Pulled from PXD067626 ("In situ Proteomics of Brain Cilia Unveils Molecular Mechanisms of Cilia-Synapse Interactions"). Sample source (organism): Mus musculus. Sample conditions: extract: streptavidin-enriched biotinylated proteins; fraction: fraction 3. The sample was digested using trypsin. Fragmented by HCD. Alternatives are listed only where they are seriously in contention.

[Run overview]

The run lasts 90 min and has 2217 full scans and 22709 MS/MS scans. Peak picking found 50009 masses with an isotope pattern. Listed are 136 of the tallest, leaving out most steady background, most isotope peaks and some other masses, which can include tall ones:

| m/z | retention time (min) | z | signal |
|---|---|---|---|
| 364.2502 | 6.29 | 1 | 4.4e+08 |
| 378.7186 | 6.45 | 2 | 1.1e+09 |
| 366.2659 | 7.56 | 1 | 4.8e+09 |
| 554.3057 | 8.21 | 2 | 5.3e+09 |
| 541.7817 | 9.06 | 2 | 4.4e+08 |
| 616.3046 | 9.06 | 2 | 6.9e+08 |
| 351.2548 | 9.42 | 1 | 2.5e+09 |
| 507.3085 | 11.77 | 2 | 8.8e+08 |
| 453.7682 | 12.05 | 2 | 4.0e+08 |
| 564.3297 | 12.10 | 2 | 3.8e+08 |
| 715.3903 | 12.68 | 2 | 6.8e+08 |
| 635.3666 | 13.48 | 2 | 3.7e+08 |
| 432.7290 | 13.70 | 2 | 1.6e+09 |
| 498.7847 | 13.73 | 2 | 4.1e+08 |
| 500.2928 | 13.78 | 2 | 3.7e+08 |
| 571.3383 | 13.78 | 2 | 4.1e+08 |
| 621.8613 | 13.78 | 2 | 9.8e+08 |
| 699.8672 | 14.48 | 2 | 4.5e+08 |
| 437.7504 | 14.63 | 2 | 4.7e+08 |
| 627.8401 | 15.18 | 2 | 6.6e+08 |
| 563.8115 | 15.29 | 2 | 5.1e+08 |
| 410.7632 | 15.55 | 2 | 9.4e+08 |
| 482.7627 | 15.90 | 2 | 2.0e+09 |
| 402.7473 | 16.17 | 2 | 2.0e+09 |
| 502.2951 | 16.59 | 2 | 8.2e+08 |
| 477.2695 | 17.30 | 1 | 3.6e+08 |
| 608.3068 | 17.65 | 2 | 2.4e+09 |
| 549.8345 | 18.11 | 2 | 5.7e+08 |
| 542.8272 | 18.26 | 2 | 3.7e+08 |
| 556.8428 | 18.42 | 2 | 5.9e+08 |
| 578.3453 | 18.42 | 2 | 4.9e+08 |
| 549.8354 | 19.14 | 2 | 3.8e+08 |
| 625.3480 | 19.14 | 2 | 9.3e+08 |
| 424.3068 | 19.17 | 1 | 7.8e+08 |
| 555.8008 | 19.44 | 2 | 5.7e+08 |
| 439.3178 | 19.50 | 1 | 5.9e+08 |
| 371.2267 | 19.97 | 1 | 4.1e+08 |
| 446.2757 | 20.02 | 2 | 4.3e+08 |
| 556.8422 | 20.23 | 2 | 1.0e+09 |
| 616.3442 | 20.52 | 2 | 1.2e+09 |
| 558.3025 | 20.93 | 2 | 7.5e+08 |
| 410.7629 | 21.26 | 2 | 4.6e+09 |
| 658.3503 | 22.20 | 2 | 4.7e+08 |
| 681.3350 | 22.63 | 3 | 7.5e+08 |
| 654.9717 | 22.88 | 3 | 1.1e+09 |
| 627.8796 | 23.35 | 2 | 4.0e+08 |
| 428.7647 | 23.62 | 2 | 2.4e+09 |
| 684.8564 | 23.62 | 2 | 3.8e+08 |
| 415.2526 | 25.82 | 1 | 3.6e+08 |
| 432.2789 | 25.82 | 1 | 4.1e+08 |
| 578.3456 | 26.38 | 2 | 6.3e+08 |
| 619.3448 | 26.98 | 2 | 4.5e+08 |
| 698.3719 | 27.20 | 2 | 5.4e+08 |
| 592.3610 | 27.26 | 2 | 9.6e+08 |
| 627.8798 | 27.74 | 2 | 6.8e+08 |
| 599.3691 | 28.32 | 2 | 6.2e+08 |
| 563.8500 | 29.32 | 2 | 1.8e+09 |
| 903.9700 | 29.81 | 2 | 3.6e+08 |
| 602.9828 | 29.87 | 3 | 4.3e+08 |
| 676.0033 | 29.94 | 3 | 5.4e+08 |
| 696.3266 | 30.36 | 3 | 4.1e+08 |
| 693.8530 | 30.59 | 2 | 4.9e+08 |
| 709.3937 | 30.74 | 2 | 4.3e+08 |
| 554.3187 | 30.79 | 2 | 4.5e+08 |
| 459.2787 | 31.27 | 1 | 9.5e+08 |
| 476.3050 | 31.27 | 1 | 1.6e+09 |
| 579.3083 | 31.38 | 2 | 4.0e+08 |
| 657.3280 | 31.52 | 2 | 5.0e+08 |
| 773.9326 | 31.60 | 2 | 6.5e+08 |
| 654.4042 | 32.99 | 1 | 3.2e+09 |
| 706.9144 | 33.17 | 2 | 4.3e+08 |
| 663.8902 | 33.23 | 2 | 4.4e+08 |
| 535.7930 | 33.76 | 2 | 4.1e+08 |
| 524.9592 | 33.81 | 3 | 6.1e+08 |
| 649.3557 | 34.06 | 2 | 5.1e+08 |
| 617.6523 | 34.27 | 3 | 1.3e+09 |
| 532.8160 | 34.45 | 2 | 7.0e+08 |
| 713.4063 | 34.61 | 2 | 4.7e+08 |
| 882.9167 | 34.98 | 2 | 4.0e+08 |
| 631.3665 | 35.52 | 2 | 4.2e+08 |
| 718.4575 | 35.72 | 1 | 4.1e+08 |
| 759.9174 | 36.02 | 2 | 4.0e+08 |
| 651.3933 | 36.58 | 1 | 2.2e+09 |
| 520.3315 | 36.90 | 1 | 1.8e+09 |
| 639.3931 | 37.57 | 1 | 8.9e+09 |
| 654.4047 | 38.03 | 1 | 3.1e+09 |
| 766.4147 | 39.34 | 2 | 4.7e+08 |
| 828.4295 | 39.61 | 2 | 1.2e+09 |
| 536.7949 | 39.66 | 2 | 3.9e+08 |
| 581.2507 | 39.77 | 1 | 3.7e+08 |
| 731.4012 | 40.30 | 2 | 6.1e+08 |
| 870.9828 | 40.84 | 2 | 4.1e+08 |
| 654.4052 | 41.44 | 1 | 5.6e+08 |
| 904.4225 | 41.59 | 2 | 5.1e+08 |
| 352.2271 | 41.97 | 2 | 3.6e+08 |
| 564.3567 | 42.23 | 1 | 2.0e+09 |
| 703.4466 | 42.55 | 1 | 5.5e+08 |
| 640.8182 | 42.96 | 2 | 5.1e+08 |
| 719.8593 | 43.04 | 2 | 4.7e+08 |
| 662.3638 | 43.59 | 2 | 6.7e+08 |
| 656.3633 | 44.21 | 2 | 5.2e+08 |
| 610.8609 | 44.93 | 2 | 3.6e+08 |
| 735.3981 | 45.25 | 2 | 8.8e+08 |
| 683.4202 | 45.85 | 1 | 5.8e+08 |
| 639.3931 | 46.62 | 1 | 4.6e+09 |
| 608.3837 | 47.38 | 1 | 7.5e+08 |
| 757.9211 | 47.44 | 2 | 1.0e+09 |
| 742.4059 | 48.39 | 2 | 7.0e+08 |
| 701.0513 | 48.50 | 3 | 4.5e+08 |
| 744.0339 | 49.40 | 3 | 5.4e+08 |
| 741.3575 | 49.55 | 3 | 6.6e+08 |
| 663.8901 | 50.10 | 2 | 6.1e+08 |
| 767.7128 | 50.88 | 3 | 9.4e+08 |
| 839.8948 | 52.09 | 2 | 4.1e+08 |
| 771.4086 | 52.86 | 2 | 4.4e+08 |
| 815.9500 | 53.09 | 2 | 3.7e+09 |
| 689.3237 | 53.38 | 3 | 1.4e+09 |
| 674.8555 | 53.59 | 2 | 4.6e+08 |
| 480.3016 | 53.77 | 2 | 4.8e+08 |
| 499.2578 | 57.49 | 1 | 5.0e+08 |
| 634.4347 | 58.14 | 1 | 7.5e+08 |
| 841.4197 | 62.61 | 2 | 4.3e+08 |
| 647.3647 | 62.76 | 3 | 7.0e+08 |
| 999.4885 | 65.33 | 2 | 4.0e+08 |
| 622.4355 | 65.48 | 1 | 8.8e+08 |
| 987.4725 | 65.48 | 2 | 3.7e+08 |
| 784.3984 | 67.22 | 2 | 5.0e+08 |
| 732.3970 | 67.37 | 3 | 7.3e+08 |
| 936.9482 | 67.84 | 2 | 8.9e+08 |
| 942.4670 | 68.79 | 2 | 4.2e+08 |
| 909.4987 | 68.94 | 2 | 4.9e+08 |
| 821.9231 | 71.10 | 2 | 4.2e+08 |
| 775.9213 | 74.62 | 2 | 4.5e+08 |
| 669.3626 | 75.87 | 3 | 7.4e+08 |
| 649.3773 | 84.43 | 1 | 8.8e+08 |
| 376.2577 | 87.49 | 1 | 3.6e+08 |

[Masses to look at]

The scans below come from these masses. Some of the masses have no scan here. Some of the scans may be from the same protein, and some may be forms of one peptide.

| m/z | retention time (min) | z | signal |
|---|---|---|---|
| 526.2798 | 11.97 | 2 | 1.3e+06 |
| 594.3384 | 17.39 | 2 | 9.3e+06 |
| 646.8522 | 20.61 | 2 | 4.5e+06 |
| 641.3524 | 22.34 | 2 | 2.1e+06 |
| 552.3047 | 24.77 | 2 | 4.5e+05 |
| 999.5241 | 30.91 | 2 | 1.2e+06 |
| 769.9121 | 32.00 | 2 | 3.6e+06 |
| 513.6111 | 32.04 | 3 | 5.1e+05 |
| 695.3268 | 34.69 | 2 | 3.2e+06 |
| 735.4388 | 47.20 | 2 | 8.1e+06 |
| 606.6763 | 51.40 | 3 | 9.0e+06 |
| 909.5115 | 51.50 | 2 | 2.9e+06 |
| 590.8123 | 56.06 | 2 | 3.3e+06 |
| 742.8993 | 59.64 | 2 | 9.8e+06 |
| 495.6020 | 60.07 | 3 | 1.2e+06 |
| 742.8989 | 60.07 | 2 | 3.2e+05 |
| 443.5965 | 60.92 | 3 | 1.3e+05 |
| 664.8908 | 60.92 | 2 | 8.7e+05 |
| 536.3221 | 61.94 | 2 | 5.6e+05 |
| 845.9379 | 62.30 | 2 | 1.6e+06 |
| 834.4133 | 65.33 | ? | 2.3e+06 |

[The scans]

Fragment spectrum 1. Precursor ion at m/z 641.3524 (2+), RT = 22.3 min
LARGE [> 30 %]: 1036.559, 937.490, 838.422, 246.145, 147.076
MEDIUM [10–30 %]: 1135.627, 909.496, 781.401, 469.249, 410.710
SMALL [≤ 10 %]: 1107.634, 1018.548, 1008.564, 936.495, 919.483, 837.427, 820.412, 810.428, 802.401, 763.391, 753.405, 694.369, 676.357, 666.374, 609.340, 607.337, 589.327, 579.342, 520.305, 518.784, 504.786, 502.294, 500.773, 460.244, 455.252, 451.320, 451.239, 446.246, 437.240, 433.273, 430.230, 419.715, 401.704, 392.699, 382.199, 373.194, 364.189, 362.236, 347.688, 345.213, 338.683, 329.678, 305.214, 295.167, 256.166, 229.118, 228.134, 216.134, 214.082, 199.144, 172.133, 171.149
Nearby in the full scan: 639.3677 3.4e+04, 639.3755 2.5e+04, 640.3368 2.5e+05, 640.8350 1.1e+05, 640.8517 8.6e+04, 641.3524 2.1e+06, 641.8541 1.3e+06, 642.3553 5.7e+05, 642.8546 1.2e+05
Rank 1: [+304.2071]-GASSSSGVVVQ
Match confidence: 99%
Annotation: b7 838.422, b8 937.490, y1 147.076, b9 1036.559, y2 246.145, a8 909.496, b10 1135.627, b6 781.401, b4 607.337, b5 694.369, b7-H2O 820.412, b3 520.305, b2 433.273, int(VV-CO) 171.149, b5-H2O 676.357, a9 1008.564, b4-H2O 589.327, y2-NH3 229.118, y3 345.213, int(VV) 199.144, b6-H2O 763.391, b9-H2O 1018.548, b8-H2O 919.483, b3-H2O 502.294, b1 362.236, int(GVV) 256.166, y2-H2O 228.134, whole tag 305.214, a10 1107.634, a5 666.374, a7 810.428, a6 753.405, a4 579.342

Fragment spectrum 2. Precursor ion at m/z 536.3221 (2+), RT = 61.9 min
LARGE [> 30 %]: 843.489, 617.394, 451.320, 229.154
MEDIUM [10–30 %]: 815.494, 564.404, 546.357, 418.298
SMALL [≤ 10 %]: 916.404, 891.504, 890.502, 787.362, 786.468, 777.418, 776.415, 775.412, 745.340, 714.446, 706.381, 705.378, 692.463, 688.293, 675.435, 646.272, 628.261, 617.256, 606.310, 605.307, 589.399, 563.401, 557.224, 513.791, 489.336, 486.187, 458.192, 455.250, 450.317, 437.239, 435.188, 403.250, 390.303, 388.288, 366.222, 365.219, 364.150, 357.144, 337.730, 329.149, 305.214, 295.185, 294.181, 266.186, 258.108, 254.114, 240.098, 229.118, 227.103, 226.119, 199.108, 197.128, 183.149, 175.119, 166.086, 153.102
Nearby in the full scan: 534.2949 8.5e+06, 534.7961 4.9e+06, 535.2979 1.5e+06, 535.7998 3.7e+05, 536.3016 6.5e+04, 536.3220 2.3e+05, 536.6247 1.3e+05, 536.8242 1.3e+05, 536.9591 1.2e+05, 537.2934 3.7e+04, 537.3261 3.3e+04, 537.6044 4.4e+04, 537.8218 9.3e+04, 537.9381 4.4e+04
Rank 1: [+304.2071]-IAGAPEPL
Match confidence: 98%
Annotation: y2 229.154, b6 843.489, b4 617.394, b3 546.357, b1 418.298, a6 815.494, a4 589.399, int(GAP) 226.119, int(PE) 227.103, b2 489.336, a1 390.303, whole tag 305.214, int(PE-CO) 199.108, y4-H2O 437.239, y4 455.250, b5 714.446

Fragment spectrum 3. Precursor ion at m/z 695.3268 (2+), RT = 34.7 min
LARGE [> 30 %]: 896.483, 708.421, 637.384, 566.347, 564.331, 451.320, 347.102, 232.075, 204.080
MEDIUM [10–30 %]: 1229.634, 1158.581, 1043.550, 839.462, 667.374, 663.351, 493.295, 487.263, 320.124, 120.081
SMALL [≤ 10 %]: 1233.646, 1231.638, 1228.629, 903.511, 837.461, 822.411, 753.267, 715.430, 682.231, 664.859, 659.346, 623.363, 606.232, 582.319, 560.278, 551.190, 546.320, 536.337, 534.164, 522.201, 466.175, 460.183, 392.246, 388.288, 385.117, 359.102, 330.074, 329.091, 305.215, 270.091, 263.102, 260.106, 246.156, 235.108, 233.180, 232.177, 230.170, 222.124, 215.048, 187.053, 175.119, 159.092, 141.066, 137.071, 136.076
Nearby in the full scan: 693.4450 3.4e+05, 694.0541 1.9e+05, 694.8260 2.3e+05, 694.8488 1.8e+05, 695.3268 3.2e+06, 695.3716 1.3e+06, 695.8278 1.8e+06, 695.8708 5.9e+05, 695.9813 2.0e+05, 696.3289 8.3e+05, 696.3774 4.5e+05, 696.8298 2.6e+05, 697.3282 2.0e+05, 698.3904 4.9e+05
Rank 1: C[+57.0215]ADFGMAADK[+304.2071]
Match confidence: 99%
Annotation: y4 708.421, b3 347.102, y3 637.384, y6 896.483, y1 451.320, y2 566.347, a2 204.080, b2 232.075, y5 839.462, y7 1043.550, y8 1158.581, F immonium 120.081, int(DFG) 320.124, b5 551.190, whole tag 305.215, b3-H2O 329.091, b6 682.231, b7 753.267, int(DF-CO) 235.108, int(DF) 263.102, int(GMA) 260.106

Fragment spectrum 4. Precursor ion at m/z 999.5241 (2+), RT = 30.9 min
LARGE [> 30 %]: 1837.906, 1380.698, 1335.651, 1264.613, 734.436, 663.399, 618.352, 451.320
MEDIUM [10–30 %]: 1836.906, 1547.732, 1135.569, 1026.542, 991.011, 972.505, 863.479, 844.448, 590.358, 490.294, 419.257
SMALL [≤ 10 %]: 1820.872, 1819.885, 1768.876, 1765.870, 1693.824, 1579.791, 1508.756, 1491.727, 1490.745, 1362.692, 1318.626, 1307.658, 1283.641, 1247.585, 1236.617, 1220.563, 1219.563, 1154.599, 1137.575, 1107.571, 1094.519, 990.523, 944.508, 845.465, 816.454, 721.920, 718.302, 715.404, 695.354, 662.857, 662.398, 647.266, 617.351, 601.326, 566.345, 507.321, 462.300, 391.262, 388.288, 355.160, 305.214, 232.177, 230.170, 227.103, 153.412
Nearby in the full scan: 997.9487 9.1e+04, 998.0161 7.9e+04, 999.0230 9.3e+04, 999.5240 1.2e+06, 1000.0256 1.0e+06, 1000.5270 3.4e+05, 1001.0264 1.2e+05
Rank 1: [+304.2071]-NAQPEQYEAPDK[+304.2071]
Match confidence: 99%
Annotation: b3 618.352, y3 663.399, y9 1380.698, y1 451.320, b9 1335.651, y4 734.436, b8 1264.613, b2 490.294, b1 419.257, b6 972.505, y6 1026.542, prec-NH3^2+ 991.011, b11 1547.732, b5 844.448, b7 1135.569, a3 590.358, y5 863.479, y7 1154.599, prec-H2O^2+ 990.523, y11 1579.791, whole tag 305.214, a2 462.300, int(QPE) 355.160, y5-H2O 845.465, int(PEQYEA) 718.302, a7 1107.571, y10-NH3 1491.727, y7-NH3 1137.575, y9-H2O 1362.692, a6 944.508, y10 1508.756, a9 1307.658, b8-NH3 1247.585, y10-H2O 1490.745, b3-NH3 601.326, a8 1236.617, a5 816.454, b9-NH3 1318.626, y8 1283.641, b4 715.404, y2 566.345, int(PEQYE) 647.266, int(PE) 227.103, a1 391.262

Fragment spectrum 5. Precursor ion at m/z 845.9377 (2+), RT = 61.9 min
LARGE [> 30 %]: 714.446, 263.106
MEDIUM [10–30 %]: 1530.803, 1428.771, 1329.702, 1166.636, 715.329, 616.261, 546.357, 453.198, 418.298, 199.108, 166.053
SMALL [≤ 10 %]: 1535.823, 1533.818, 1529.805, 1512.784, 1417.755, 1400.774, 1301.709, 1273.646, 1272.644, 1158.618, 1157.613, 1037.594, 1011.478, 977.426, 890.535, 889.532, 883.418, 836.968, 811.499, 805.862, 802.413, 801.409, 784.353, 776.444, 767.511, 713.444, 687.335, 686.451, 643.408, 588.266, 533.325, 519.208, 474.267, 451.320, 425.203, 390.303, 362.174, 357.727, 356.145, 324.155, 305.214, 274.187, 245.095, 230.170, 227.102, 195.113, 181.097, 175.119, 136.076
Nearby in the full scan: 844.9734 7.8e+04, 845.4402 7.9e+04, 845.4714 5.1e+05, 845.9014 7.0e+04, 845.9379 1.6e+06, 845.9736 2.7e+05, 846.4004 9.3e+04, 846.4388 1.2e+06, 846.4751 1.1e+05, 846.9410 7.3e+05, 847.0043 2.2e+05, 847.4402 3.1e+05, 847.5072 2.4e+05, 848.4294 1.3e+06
Rank 1: [+304.2071]-IQPAPPEEYVPM[+15.9949]
Match confidence: 99%
Annotation: y2 263.106, b4 714.446, b2 546.357, y1 166.053, b10 1428.771, int(PPEE) 453.198, y2-CH4SO 199.108, b9 1329.702, b1 418.298, b8 1166.636, int(PPEEYV) 715.329, int(PPEEY) 616.261, a4 686.451, Y immonium 136.076, int(PPE) 324.155, a1 390.303, a10 1400.774, whole tag 305.214, b3 643.408, a9 1301.709, b7 1037.594, y3 362.174, int(PEE) 356.145, b6-H2O 890.535, b5 811.499, int(PP) 195.113, y2-H2O 245.095, int(PEEY) 519.208, int(PE) 227.102, y8 977.426

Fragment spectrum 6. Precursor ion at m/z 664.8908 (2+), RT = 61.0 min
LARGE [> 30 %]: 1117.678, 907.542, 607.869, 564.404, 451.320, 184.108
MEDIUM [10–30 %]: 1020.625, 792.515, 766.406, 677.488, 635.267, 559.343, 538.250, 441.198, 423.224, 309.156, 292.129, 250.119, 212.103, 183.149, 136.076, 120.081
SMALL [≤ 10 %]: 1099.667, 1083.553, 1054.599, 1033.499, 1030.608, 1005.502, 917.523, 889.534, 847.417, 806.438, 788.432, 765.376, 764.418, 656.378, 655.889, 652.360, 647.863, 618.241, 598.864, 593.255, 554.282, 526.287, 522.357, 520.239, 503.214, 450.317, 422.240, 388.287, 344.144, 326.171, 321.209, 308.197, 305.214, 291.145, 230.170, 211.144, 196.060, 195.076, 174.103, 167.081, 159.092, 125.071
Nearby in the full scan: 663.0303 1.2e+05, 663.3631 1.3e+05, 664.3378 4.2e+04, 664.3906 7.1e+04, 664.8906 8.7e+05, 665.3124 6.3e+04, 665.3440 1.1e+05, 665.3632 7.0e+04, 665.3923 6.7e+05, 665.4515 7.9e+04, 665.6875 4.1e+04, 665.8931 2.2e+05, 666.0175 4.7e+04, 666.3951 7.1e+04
Rank 1: NPPIDDLIK[+304.2071]
Match confidence: 99%
Annotation: y8^2+ 607.869, y1 451.320, y7 1117.678, y2 564.404, y5 907.542, a2 184.108, y3 677.488, y4 792.515, y6 1020.625, int(PI-CO) 183.149, int(PIDD) 441.198, y7^2+ 559.343, b3 309.156, b2 212.103, b3-NH3 292.129, int(PPIDD) 538.250, int(PPID) 423.224, b6-NH3 635.267, int(PID) 326.171, prec-NH3^2+ 656.378, int(PIDDL) 554.282, b3-H2O 291.145, y7-H2O 1099.667, int(PPI) 308.197, y8-H2O^2+ 598.864, whole tag 305.214, b5-NH3 520.239, b2-NH3 195.076, prec-H2O^2+ 655.889, int(PI) 211.144, y5-H2O 889.534, b7 765.376, int(IDD) 344.144, b4 422.240

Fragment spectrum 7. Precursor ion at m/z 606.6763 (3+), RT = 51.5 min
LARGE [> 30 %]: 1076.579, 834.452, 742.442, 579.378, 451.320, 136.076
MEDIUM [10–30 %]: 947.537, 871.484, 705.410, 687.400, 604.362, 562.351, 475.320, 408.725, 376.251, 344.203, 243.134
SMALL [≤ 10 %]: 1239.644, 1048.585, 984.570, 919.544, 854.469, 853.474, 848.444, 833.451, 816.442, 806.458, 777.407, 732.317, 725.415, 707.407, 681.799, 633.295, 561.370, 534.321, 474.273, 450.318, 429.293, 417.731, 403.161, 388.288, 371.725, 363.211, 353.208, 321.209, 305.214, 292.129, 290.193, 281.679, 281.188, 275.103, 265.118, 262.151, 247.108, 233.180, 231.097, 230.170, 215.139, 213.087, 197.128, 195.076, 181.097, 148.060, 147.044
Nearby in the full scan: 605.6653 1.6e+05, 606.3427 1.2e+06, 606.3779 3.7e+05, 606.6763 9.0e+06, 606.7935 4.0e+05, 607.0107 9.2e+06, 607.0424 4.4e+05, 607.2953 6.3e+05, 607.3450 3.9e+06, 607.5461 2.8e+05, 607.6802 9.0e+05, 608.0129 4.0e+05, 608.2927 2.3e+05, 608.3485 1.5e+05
Rank 1: [+304.2071]-AVETELEYQK[+304.2071]
Match confidence: 99%
Annotation: b5 834.452, y1 451.320, Y immonium 136.076, y2 579.378, y3 742.442, b7 1076.579, b3 604.362, y2-NH3 562.351, b4 705.410, b6 947.537, b2 475.320, b4-H2O 687.400, y4 871.484, b1 376.251, int(EL) 243.134, b5-H2O 816.442, int(YQ) 292.129, int(ET-H2O) 213.087, y2-NH3^2+ 281.679, a5 806.458, whole tag 305.214, y2-H2O 561.370, int(EL-CO) 215.139, int(ET) 231.097, y3^2+ 371.725, y4-H2O 853.474, a7 1048.585, y2^2+ 290.193, y5 984.570, y3-NH3^2+ 363.211, b8 1239.644, y3-NH3 725.415, a6 919.544

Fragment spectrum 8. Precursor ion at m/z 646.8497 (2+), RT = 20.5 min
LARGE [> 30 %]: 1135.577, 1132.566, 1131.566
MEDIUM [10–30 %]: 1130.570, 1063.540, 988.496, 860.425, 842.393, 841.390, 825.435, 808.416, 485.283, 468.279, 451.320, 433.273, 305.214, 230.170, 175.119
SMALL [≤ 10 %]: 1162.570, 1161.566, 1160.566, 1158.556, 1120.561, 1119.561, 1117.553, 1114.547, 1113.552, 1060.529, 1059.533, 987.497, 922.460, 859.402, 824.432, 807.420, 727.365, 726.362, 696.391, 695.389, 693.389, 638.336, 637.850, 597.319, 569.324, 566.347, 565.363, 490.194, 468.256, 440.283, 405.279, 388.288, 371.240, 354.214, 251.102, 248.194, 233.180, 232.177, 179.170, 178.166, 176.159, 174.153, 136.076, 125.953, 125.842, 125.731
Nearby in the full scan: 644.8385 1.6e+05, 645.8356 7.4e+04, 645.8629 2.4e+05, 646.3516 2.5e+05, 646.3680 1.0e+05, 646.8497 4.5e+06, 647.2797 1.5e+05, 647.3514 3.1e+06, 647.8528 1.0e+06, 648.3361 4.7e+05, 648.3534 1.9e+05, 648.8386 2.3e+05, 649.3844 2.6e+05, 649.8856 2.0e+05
Rank 1: [+304.2071]-QPYDNPVR
Match confidence: 95%
Annotation: y4 485.283, y7 860.425, b1 433.273, b4 808.416, whole tag 305.214, y1 175.119, b5 922.460, prec-H2O^2+ 637.850, y3 371.240, Y immonium 136.076, a1 405.279, y3-NH3 354.214, prec-NH3^2+ 638.336, b3 693.389, y4-NH3 468.256

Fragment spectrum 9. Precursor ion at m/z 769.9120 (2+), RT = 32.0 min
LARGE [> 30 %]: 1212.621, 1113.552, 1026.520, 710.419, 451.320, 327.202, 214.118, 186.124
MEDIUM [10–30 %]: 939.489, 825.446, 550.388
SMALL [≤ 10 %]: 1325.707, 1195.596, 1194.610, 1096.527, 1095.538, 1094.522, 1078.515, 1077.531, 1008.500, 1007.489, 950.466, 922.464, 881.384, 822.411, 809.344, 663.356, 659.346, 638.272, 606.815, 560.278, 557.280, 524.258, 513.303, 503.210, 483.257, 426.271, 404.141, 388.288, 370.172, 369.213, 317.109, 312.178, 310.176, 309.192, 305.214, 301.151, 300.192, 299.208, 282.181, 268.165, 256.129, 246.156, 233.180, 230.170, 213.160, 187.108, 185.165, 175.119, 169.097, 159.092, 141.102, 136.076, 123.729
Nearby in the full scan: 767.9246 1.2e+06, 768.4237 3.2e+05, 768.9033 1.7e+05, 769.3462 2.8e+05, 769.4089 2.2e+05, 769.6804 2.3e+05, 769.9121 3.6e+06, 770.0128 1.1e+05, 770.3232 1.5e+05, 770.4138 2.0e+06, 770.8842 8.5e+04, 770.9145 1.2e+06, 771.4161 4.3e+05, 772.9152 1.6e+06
Rank 1: NVLVSSNDC[+57.0215]VK[+304.2071]
Match confidence: 99%
Annotation: y7 1113.552, b3 327.202, a2 186.124, b2 214.118, y1 451.320, y3 710.419, y8 1212.621, y6 1026.520, y2 550.388, y5 939.489, y4 825.446, y7-H2O 1095.538, int(VL-CO) 185.165, y9 1325.707, b4 426.271, y7-NH3 1096.527, int(VL) 213.160, a3 299.208, int(VS-H2O) 169.097, b3-H2O 309.192, int(SSND) 404.141, y6-H2O 1008.500, int(LVS) 300.192, int(LVS-H2O) 282.181, whole tag 305.214, y8-NH3 1195.596, int(VS) 187.108, b3-NH3 310.176, y8-H2O 1194.610, y9^2+ 663.356, y7^2+ 557.280, y5-NH3 922.464, int(SND) 317.109, b5 513.303, y8^2+ 606.815

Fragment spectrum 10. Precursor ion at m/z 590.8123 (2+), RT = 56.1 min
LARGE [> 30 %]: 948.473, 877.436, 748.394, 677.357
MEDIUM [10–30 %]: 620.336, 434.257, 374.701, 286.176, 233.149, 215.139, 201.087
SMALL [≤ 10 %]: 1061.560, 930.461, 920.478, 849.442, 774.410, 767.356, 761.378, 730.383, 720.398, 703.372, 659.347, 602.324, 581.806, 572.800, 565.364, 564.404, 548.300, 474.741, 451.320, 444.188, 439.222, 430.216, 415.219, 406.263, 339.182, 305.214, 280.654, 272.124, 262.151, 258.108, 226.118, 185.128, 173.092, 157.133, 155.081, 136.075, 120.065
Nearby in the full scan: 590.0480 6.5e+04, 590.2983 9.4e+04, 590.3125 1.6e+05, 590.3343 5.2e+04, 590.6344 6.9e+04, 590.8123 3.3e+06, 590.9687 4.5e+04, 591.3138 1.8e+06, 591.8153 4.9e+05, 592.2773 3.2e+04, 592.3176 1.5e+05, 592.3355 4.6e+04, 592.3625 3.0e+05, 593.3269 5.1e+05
Rank 1: [+304.2071]-EWGAEALT
Match confidence: 99%
Annotation: b6 948.473, b5 877.436, b4 748.394, b3 677.357, b1 434.257, int(AE) 201.087, y2-H2O 215.139, b2 620.336, y3-H2O 286.176, y2 233.149, prec-H2O^2+ 581.806, a5 849.442, a6 920.478, int(AL-CO) 157.133, a4 720.398, y1 120.065, int(GAE) 258.108, b3-H2O 659.347, int(WGAE) 444.188, int(AL) 185.128, int(AE-CO) 173.092, b4-H2O 730.383, whole tag 305.214, b7 1061.560, int(AEA) 272.124, a1 406.263, b2-H2O 602.324, b6-H2O 930.461, y4-H2O 415.219

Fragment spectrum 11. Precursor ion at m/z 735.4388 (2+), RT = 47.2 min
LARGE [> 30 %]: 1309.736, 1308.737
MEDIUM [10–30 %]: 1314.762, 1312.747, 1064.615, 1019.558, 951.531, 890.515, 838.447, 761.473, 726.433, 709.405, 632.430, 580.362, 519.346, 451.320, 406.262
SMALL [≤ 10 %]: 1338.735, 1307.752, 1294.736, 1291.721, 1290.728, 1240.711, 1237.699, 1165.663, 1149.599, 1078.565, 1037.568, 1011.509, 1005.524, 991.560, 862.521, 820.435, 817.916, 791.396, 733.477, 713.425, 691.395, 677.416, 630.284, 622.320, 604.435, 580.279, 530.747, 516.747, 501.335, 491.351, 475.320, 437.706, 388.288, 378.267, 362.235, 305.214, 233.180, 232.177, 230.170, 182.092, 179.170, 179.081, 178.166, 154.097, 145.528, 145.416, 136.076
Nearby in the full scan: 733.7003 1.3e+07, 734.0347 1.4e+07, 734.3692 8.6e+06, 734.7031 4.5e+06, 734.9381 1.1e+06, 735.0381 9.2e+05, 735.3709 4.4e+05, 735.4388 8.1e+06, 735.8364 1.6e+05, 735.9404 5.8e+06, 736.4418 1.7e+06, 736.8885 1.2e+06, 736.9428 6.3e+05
Rank 1: [+304.2071]-TILEEEK[+304.2071]
Match confidence: 98%
Annotation: y5 951.531, b4 761.473, b1 406.262, y1 451.320, b6 1019.558, y4 838.447, b2 519.346, b3 632.430, b5 890.515, y3 709.405, y2 580.362, y6 1064.615, prec-H2O^2+ 726.433, whole tag 305.214, a2 491.351, b2-H2O 501.335, y4-H2O 820.435, a1 378.267, a3 604.435, y3-H2O 691.395, a5 862.521, a6 991.560, a4 733.477

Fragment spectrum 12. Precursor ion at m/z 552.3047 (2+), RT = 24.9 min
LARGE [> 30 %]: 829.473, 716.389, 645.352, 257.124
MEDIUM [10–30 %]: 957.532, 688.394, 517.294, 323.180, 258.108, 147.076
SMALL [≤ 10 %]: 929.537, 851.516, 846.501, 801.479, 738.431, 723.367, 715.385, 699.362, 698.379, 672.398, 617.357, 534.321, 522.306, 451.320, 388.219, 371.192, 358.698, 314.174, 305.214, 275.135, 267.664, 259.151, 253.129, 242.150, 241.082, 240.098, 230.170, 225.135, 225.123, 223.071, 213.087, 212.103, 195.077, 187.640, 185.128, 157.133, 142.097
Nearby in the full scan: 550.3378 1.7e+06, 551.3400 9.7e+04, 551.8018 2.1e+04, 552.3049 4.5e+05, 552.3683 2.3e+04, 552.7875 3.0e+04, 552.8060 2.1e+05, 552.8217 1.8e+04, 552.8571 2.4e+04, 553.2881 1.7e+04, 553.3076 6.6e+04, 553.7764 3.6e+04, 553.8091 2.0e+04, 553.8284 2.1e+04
Rank 1: [+304.2071]-PDQALQQ
Match confidence: 98%
Annotation: b4 716.389, b5 829.473, b3 645.352, y2-H2O 257.124, y1 147.076, y2-NH3 258.108, b6 957.532, b2 517.294, a4 688.394, y2 275.135, a5 801.479, int(LQ) 242.150, a6 929.537, whole tag 305.214, a3 617.357, b4-NH3 699.362, int(AL-CO) 157.133, y3-NH3 371.192, b4-H2O 698.379, y3 388.219, int(AL) 185.128

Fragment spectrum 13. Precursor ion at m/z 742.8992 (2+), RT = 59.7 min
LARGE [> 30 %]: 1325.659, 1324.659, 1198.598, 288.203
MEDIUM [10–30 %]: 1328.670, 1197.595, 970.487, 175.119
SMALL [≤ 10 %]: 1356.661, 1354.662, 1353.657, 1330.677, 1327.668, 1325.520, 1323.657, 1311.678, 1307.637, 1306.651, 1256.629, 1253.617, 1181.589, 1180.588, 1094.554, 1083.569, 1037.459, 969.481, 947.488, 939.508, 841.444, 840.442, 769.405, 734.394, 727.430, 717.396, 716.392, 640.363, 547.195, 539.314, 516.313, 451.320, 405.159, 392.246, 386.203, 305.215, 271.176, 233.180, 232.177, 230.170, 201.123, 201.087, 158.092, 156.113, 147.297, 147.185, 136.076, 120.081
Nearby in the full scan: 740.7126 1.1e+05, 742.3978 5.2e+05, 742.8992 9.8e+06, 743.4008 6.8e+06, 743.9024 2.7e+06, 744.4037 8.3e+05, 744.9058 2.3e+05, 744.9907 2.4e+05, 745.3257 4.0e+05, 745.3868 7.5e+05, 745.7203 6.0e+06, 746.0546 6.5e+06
Rank 1: [+304.2071]-SFTEAEIDIR
Match confidence: 99%
Annotation: y2 288.203, y1 175.119, b8 1197.595, b1 392.246, b6 969.481, b4 769.405, y2-NH3 271.176, y4 516.313, y6 716.392, y1-NH3 158.092, b5 840.442, b2 539.314, b3 640.363, y3-NH3 386.203, whole tag 305.215, F immonium 120.081, int(EA) 201.087

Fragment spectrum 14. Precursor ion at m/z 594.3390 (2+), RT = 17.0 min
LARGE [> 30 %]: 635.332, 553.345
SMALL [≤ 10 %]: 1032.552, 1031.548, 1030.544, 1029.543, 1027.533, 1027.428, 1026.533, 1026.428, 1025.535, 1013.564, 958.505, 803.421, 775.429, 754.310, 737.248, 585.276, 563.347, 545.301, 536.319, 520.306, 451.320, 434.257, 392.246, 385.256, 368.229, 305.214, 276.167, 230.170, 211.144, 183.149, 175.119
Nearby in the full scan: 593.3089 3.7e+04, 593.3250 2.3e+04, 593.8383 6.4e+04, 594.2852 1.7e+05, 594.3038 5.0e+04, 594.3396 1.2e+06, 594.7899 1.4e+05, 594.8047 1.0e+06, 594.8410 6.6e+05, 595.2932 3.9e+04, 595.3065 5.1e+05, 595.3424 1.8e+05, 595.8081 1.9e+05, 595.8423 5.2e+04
Rank 1: [+304.2071]-SQDPAPIR
Match confidence: 95%
Annotation: y5 553.345, b3 635.332, y1 175.119, b5 803.421, y3-NH3 368.229, y5-NH3 536.319, int(PI-CO) 183.149, whole tag 305.214, y3 385.256, b1 392.246, b2 520.306, int(PI) 211.144, b7 1013.564, a5 775.429

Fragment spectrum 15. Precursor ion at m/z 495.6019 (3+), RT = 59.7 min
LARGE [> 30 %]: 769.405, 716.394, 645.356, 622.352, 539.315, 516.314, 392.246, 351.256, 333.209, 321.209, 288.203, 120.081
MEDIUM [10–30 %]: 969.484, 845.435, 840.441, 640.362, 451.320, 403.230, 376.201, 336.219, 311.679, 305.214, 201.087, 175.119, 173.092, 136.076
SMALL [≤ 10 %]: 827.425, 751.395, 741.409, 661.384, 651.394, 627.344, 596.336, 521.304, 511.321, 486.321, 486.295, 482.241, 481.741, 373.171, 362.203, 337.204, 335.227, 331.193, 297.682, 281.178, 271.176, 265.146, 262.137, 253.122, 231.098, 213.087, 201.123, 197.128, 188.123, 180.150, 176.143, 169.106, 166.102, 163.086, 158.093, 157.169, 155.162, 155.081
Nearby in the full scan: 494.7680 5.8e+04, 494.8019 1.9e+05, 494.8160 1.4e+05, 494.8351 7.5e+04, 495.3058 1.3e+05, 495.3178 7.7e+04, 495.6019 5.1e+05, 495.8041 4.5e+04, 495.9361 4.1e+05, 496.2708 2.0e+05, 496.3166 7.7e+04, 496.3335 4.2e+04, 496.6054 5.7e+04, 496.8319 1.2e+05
The same neutral mass as scan 13, at another charge and at about the same time. Recurring here: that scan's b3, b4, b5, b6, y1, y2, y4 and y6.
Rank 1: [+304.2071]-SFTEAEIDIR
Match confidence: 99%
Annotation: y2 288.203, b4 769.405, y6 716.394, y5 645.356, F immonium 120.081, b2 539.315, b3-H2O 622.352, y4 516.314, b1 392.246, b3 640.362, y3 403.230, y1 175.119, y7 845.435, int(EA) 201.087, b5 840.441, whole tag 305.214, b6 969.484, int(EA-CO) 173.092, a2 511.321, y7-H2O 827.425, y5-H2O 627.344, int(TE-H2O) 213.087, y1-NH3 158.093, a4 741.409, b4-H2O 751.395, int(TE) 231.098, b2-H2O 521.304, y2-NH3 271.176

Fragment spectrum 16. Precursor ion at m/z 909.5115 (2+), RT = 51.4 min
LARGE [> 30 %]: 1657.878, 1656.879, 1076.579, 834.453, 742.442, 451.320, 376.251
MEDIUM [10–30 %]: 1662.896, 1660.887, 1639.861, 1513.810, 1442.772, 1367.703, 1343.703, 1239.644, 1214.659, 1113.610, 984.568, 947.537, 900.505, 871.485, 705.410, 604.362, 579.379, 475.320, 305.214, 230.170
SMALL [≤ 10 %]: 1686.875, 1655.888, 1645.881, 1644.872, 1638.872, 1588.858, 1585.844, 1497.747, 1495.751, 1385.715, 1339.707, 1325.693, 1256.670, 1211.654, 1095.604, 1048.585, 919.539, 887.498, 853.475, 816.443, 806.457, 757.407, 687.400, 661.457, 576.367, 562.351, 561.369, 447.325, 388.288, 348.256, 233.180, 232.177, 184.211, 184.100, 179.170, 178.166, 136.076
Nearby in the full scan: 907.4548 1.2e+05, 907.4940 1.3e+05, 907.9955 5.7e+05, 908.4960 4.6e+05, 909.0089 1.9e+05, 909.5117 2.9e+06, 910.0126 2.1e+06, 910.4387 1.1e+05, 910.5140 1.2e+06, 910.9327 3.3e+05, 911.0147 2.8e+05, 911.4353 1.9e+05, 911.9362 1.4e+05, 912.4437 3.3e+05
Same neutral mass as scan 7, at another charge and at about the same time. Recurring here: scan 7's b6, b7, b8, y1, y2, y3, y4 and y5.
Rank 1: [+304.2071]-AVETELEYQK[+304.2071]
Match confidence: 99%
Annotation: b7 1076.579, b1 376.251, y3 742.442, b5 834.453, y1 451.320, b6 947.537, b8 1239.644, b3 604.362, b2 475.320, b9 1367.703, y5 984.568, y4 871.485, y7 1214.659, y2 579.379, y8 1343.703, y9 1442.772, prec-H2O^2+ 900.505, whole tag 305.214, b4 705.410, y6 1113.610, a1 348.256, y2-NH3 562.351, a5 806.457, a7 1048.585, a8 1211.654, b5-H2O 816.443, y8-H2O 1325.693, a3 576.367, a2 447.325, y4-H2O 853.475, Y immonium 136.076, a9 1339.707, a6 919.539, y6-H2O 1095.604, y2-H2O 561.369, b4-H2O 687.400

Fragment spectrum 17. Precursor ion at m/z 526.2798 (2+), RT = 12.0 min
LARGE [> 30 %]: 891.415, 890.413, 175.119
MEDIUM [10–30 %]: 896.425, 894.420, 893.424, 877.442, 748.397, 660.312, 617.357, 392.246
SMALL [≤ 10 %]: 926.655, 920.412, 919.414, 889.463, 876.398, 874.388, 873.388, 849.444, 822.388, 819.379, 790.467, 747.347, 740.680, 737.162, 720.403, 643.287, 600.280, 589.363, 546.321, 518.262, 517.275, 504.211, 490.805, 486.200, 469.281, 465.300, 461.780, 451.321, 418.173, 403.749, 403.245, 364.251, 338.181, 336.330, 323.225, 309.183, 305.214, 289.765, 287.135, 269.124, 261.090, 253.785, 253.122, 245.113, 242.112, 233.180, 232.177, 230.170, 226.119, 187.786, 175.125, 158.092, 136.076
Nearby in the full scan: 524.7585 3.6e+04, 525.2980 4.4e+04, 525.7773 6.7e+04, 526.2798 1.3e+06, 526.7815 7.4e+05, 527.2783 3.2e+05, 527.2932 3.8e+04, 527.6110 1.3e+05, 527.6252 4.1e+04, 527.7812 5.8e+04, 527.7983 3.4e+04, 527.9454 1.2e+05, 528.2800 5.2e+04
Rank 1: [+304.2071]-SPGAMER
Match confidence: 90%
Annotation: y1 175.119, b4 617.357, y6 660.312, b6 877.442, b5 748.397, b1 392.246, y6-NH3 643.287, y2-NH3 287.135, prec-H2O^2+ 517.275, y1-NH3 158.092, whole tag 305.214, b3 546.321, int(PGA) 226.119, int(PGAME) 486.200, a1 364.251, a4 589.363, a5 720.403, a6 849.444, y3-NH3 418.173

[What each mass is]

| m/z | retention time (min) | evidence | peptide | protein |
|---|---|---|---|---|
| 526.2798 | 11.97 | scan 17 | [+304.2071]-SPGAMER | Ptk2 |
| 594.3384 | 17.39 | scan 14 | [+304.2071]-SQDPAPIR | Pccb |
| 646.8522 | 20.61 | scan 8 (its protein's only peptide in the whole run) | [+304.2071]-QPYDNPVR | Tm9sf4 (rests on one peptide) |
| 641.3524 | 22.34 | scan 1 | [+304.2071]-GASSSSGVVVQ | Stum |
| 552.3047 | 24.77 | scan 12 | [+304.2071]-PDQALQQ | Marchf5 |
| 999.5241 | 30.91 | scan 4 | [+304.2071]-NAQPEQYEAPDK[+304.2071] | Tnpo1 |
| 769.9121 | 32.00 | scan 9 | NVLVSSNDC[+57.0215]VK[+304.2071] | Ptk2 |
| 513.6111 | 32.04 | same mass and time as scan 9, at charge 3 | NVLVSSNDC[+57.0215]VK[+304.2071] | Ptk2 |
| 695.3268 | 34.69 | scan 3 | C[+57.0215]ADFGMAADK[+304.2071] | Pccb |
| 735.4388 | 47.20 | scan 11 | [+304.2071]-TILEEEK[+304.2071] | Ptk2 (or a close relative) |
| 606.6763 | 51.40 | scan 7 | [+304.2071]-AVETELEYQK[+304.2071] | Daam1 |
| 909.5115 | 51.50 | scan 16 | [+304.2071]-AVETELEYQK[+304.2071] | Daam1 |
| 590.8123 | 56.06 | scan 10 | [+304.2071]-EWGAEALT | Mon2 |
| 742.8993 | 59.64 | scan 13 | [+304.2071]-SFTEAEIDIR | Mon2 |
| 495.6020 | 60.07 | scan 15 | [+304.2071]-SFTEAEIDIR | Mon2 |
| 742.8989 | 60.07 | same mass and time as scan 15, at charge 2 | [+304.2071]-SFTEAEIDIR | Mon2 |
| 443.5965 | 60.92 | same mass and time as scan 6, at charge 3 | NPPIDDLIK[+304.2071] | Kpna3 (or a close relative) |
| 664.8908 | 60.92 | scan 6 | NPPIDDLIK[+304.2071] | Kpna3 (or a close relative) |
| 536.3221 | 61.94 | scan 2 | [+304.2071]-IAGAPEPL | Ptk2 |
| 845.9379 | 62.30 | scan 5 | [+304.2071]-IQPAPPEEYVPM[+15.9949] | Ptk2 |
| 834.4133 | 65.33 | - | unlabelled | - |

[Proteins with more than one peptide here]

- Scans 2, 5, 9, 11 and 17: 5 peptides of Focal adhesion kinase 1 (Ptk2, P34152). These scans cover residues 29-35, 320-327, 551-561, 678-684 and 942-953 of its 1052 residues. 1 of the peptides could also come from a close relative.
- Scans 3 and 14: 2 peptides of Propionyl-CoA carboxylase beta chain, mitochondrial (Pccb, Q99MN9). These scans cover residues 92-101 and 284-291 of its 541 residues.
- Scans 10, 13 and 15: 2 peptides of Protein MON2 homolog (Mon2, Q80TL7). These scans cover residues 831-838 and 1562-1571 of its 1715 residues.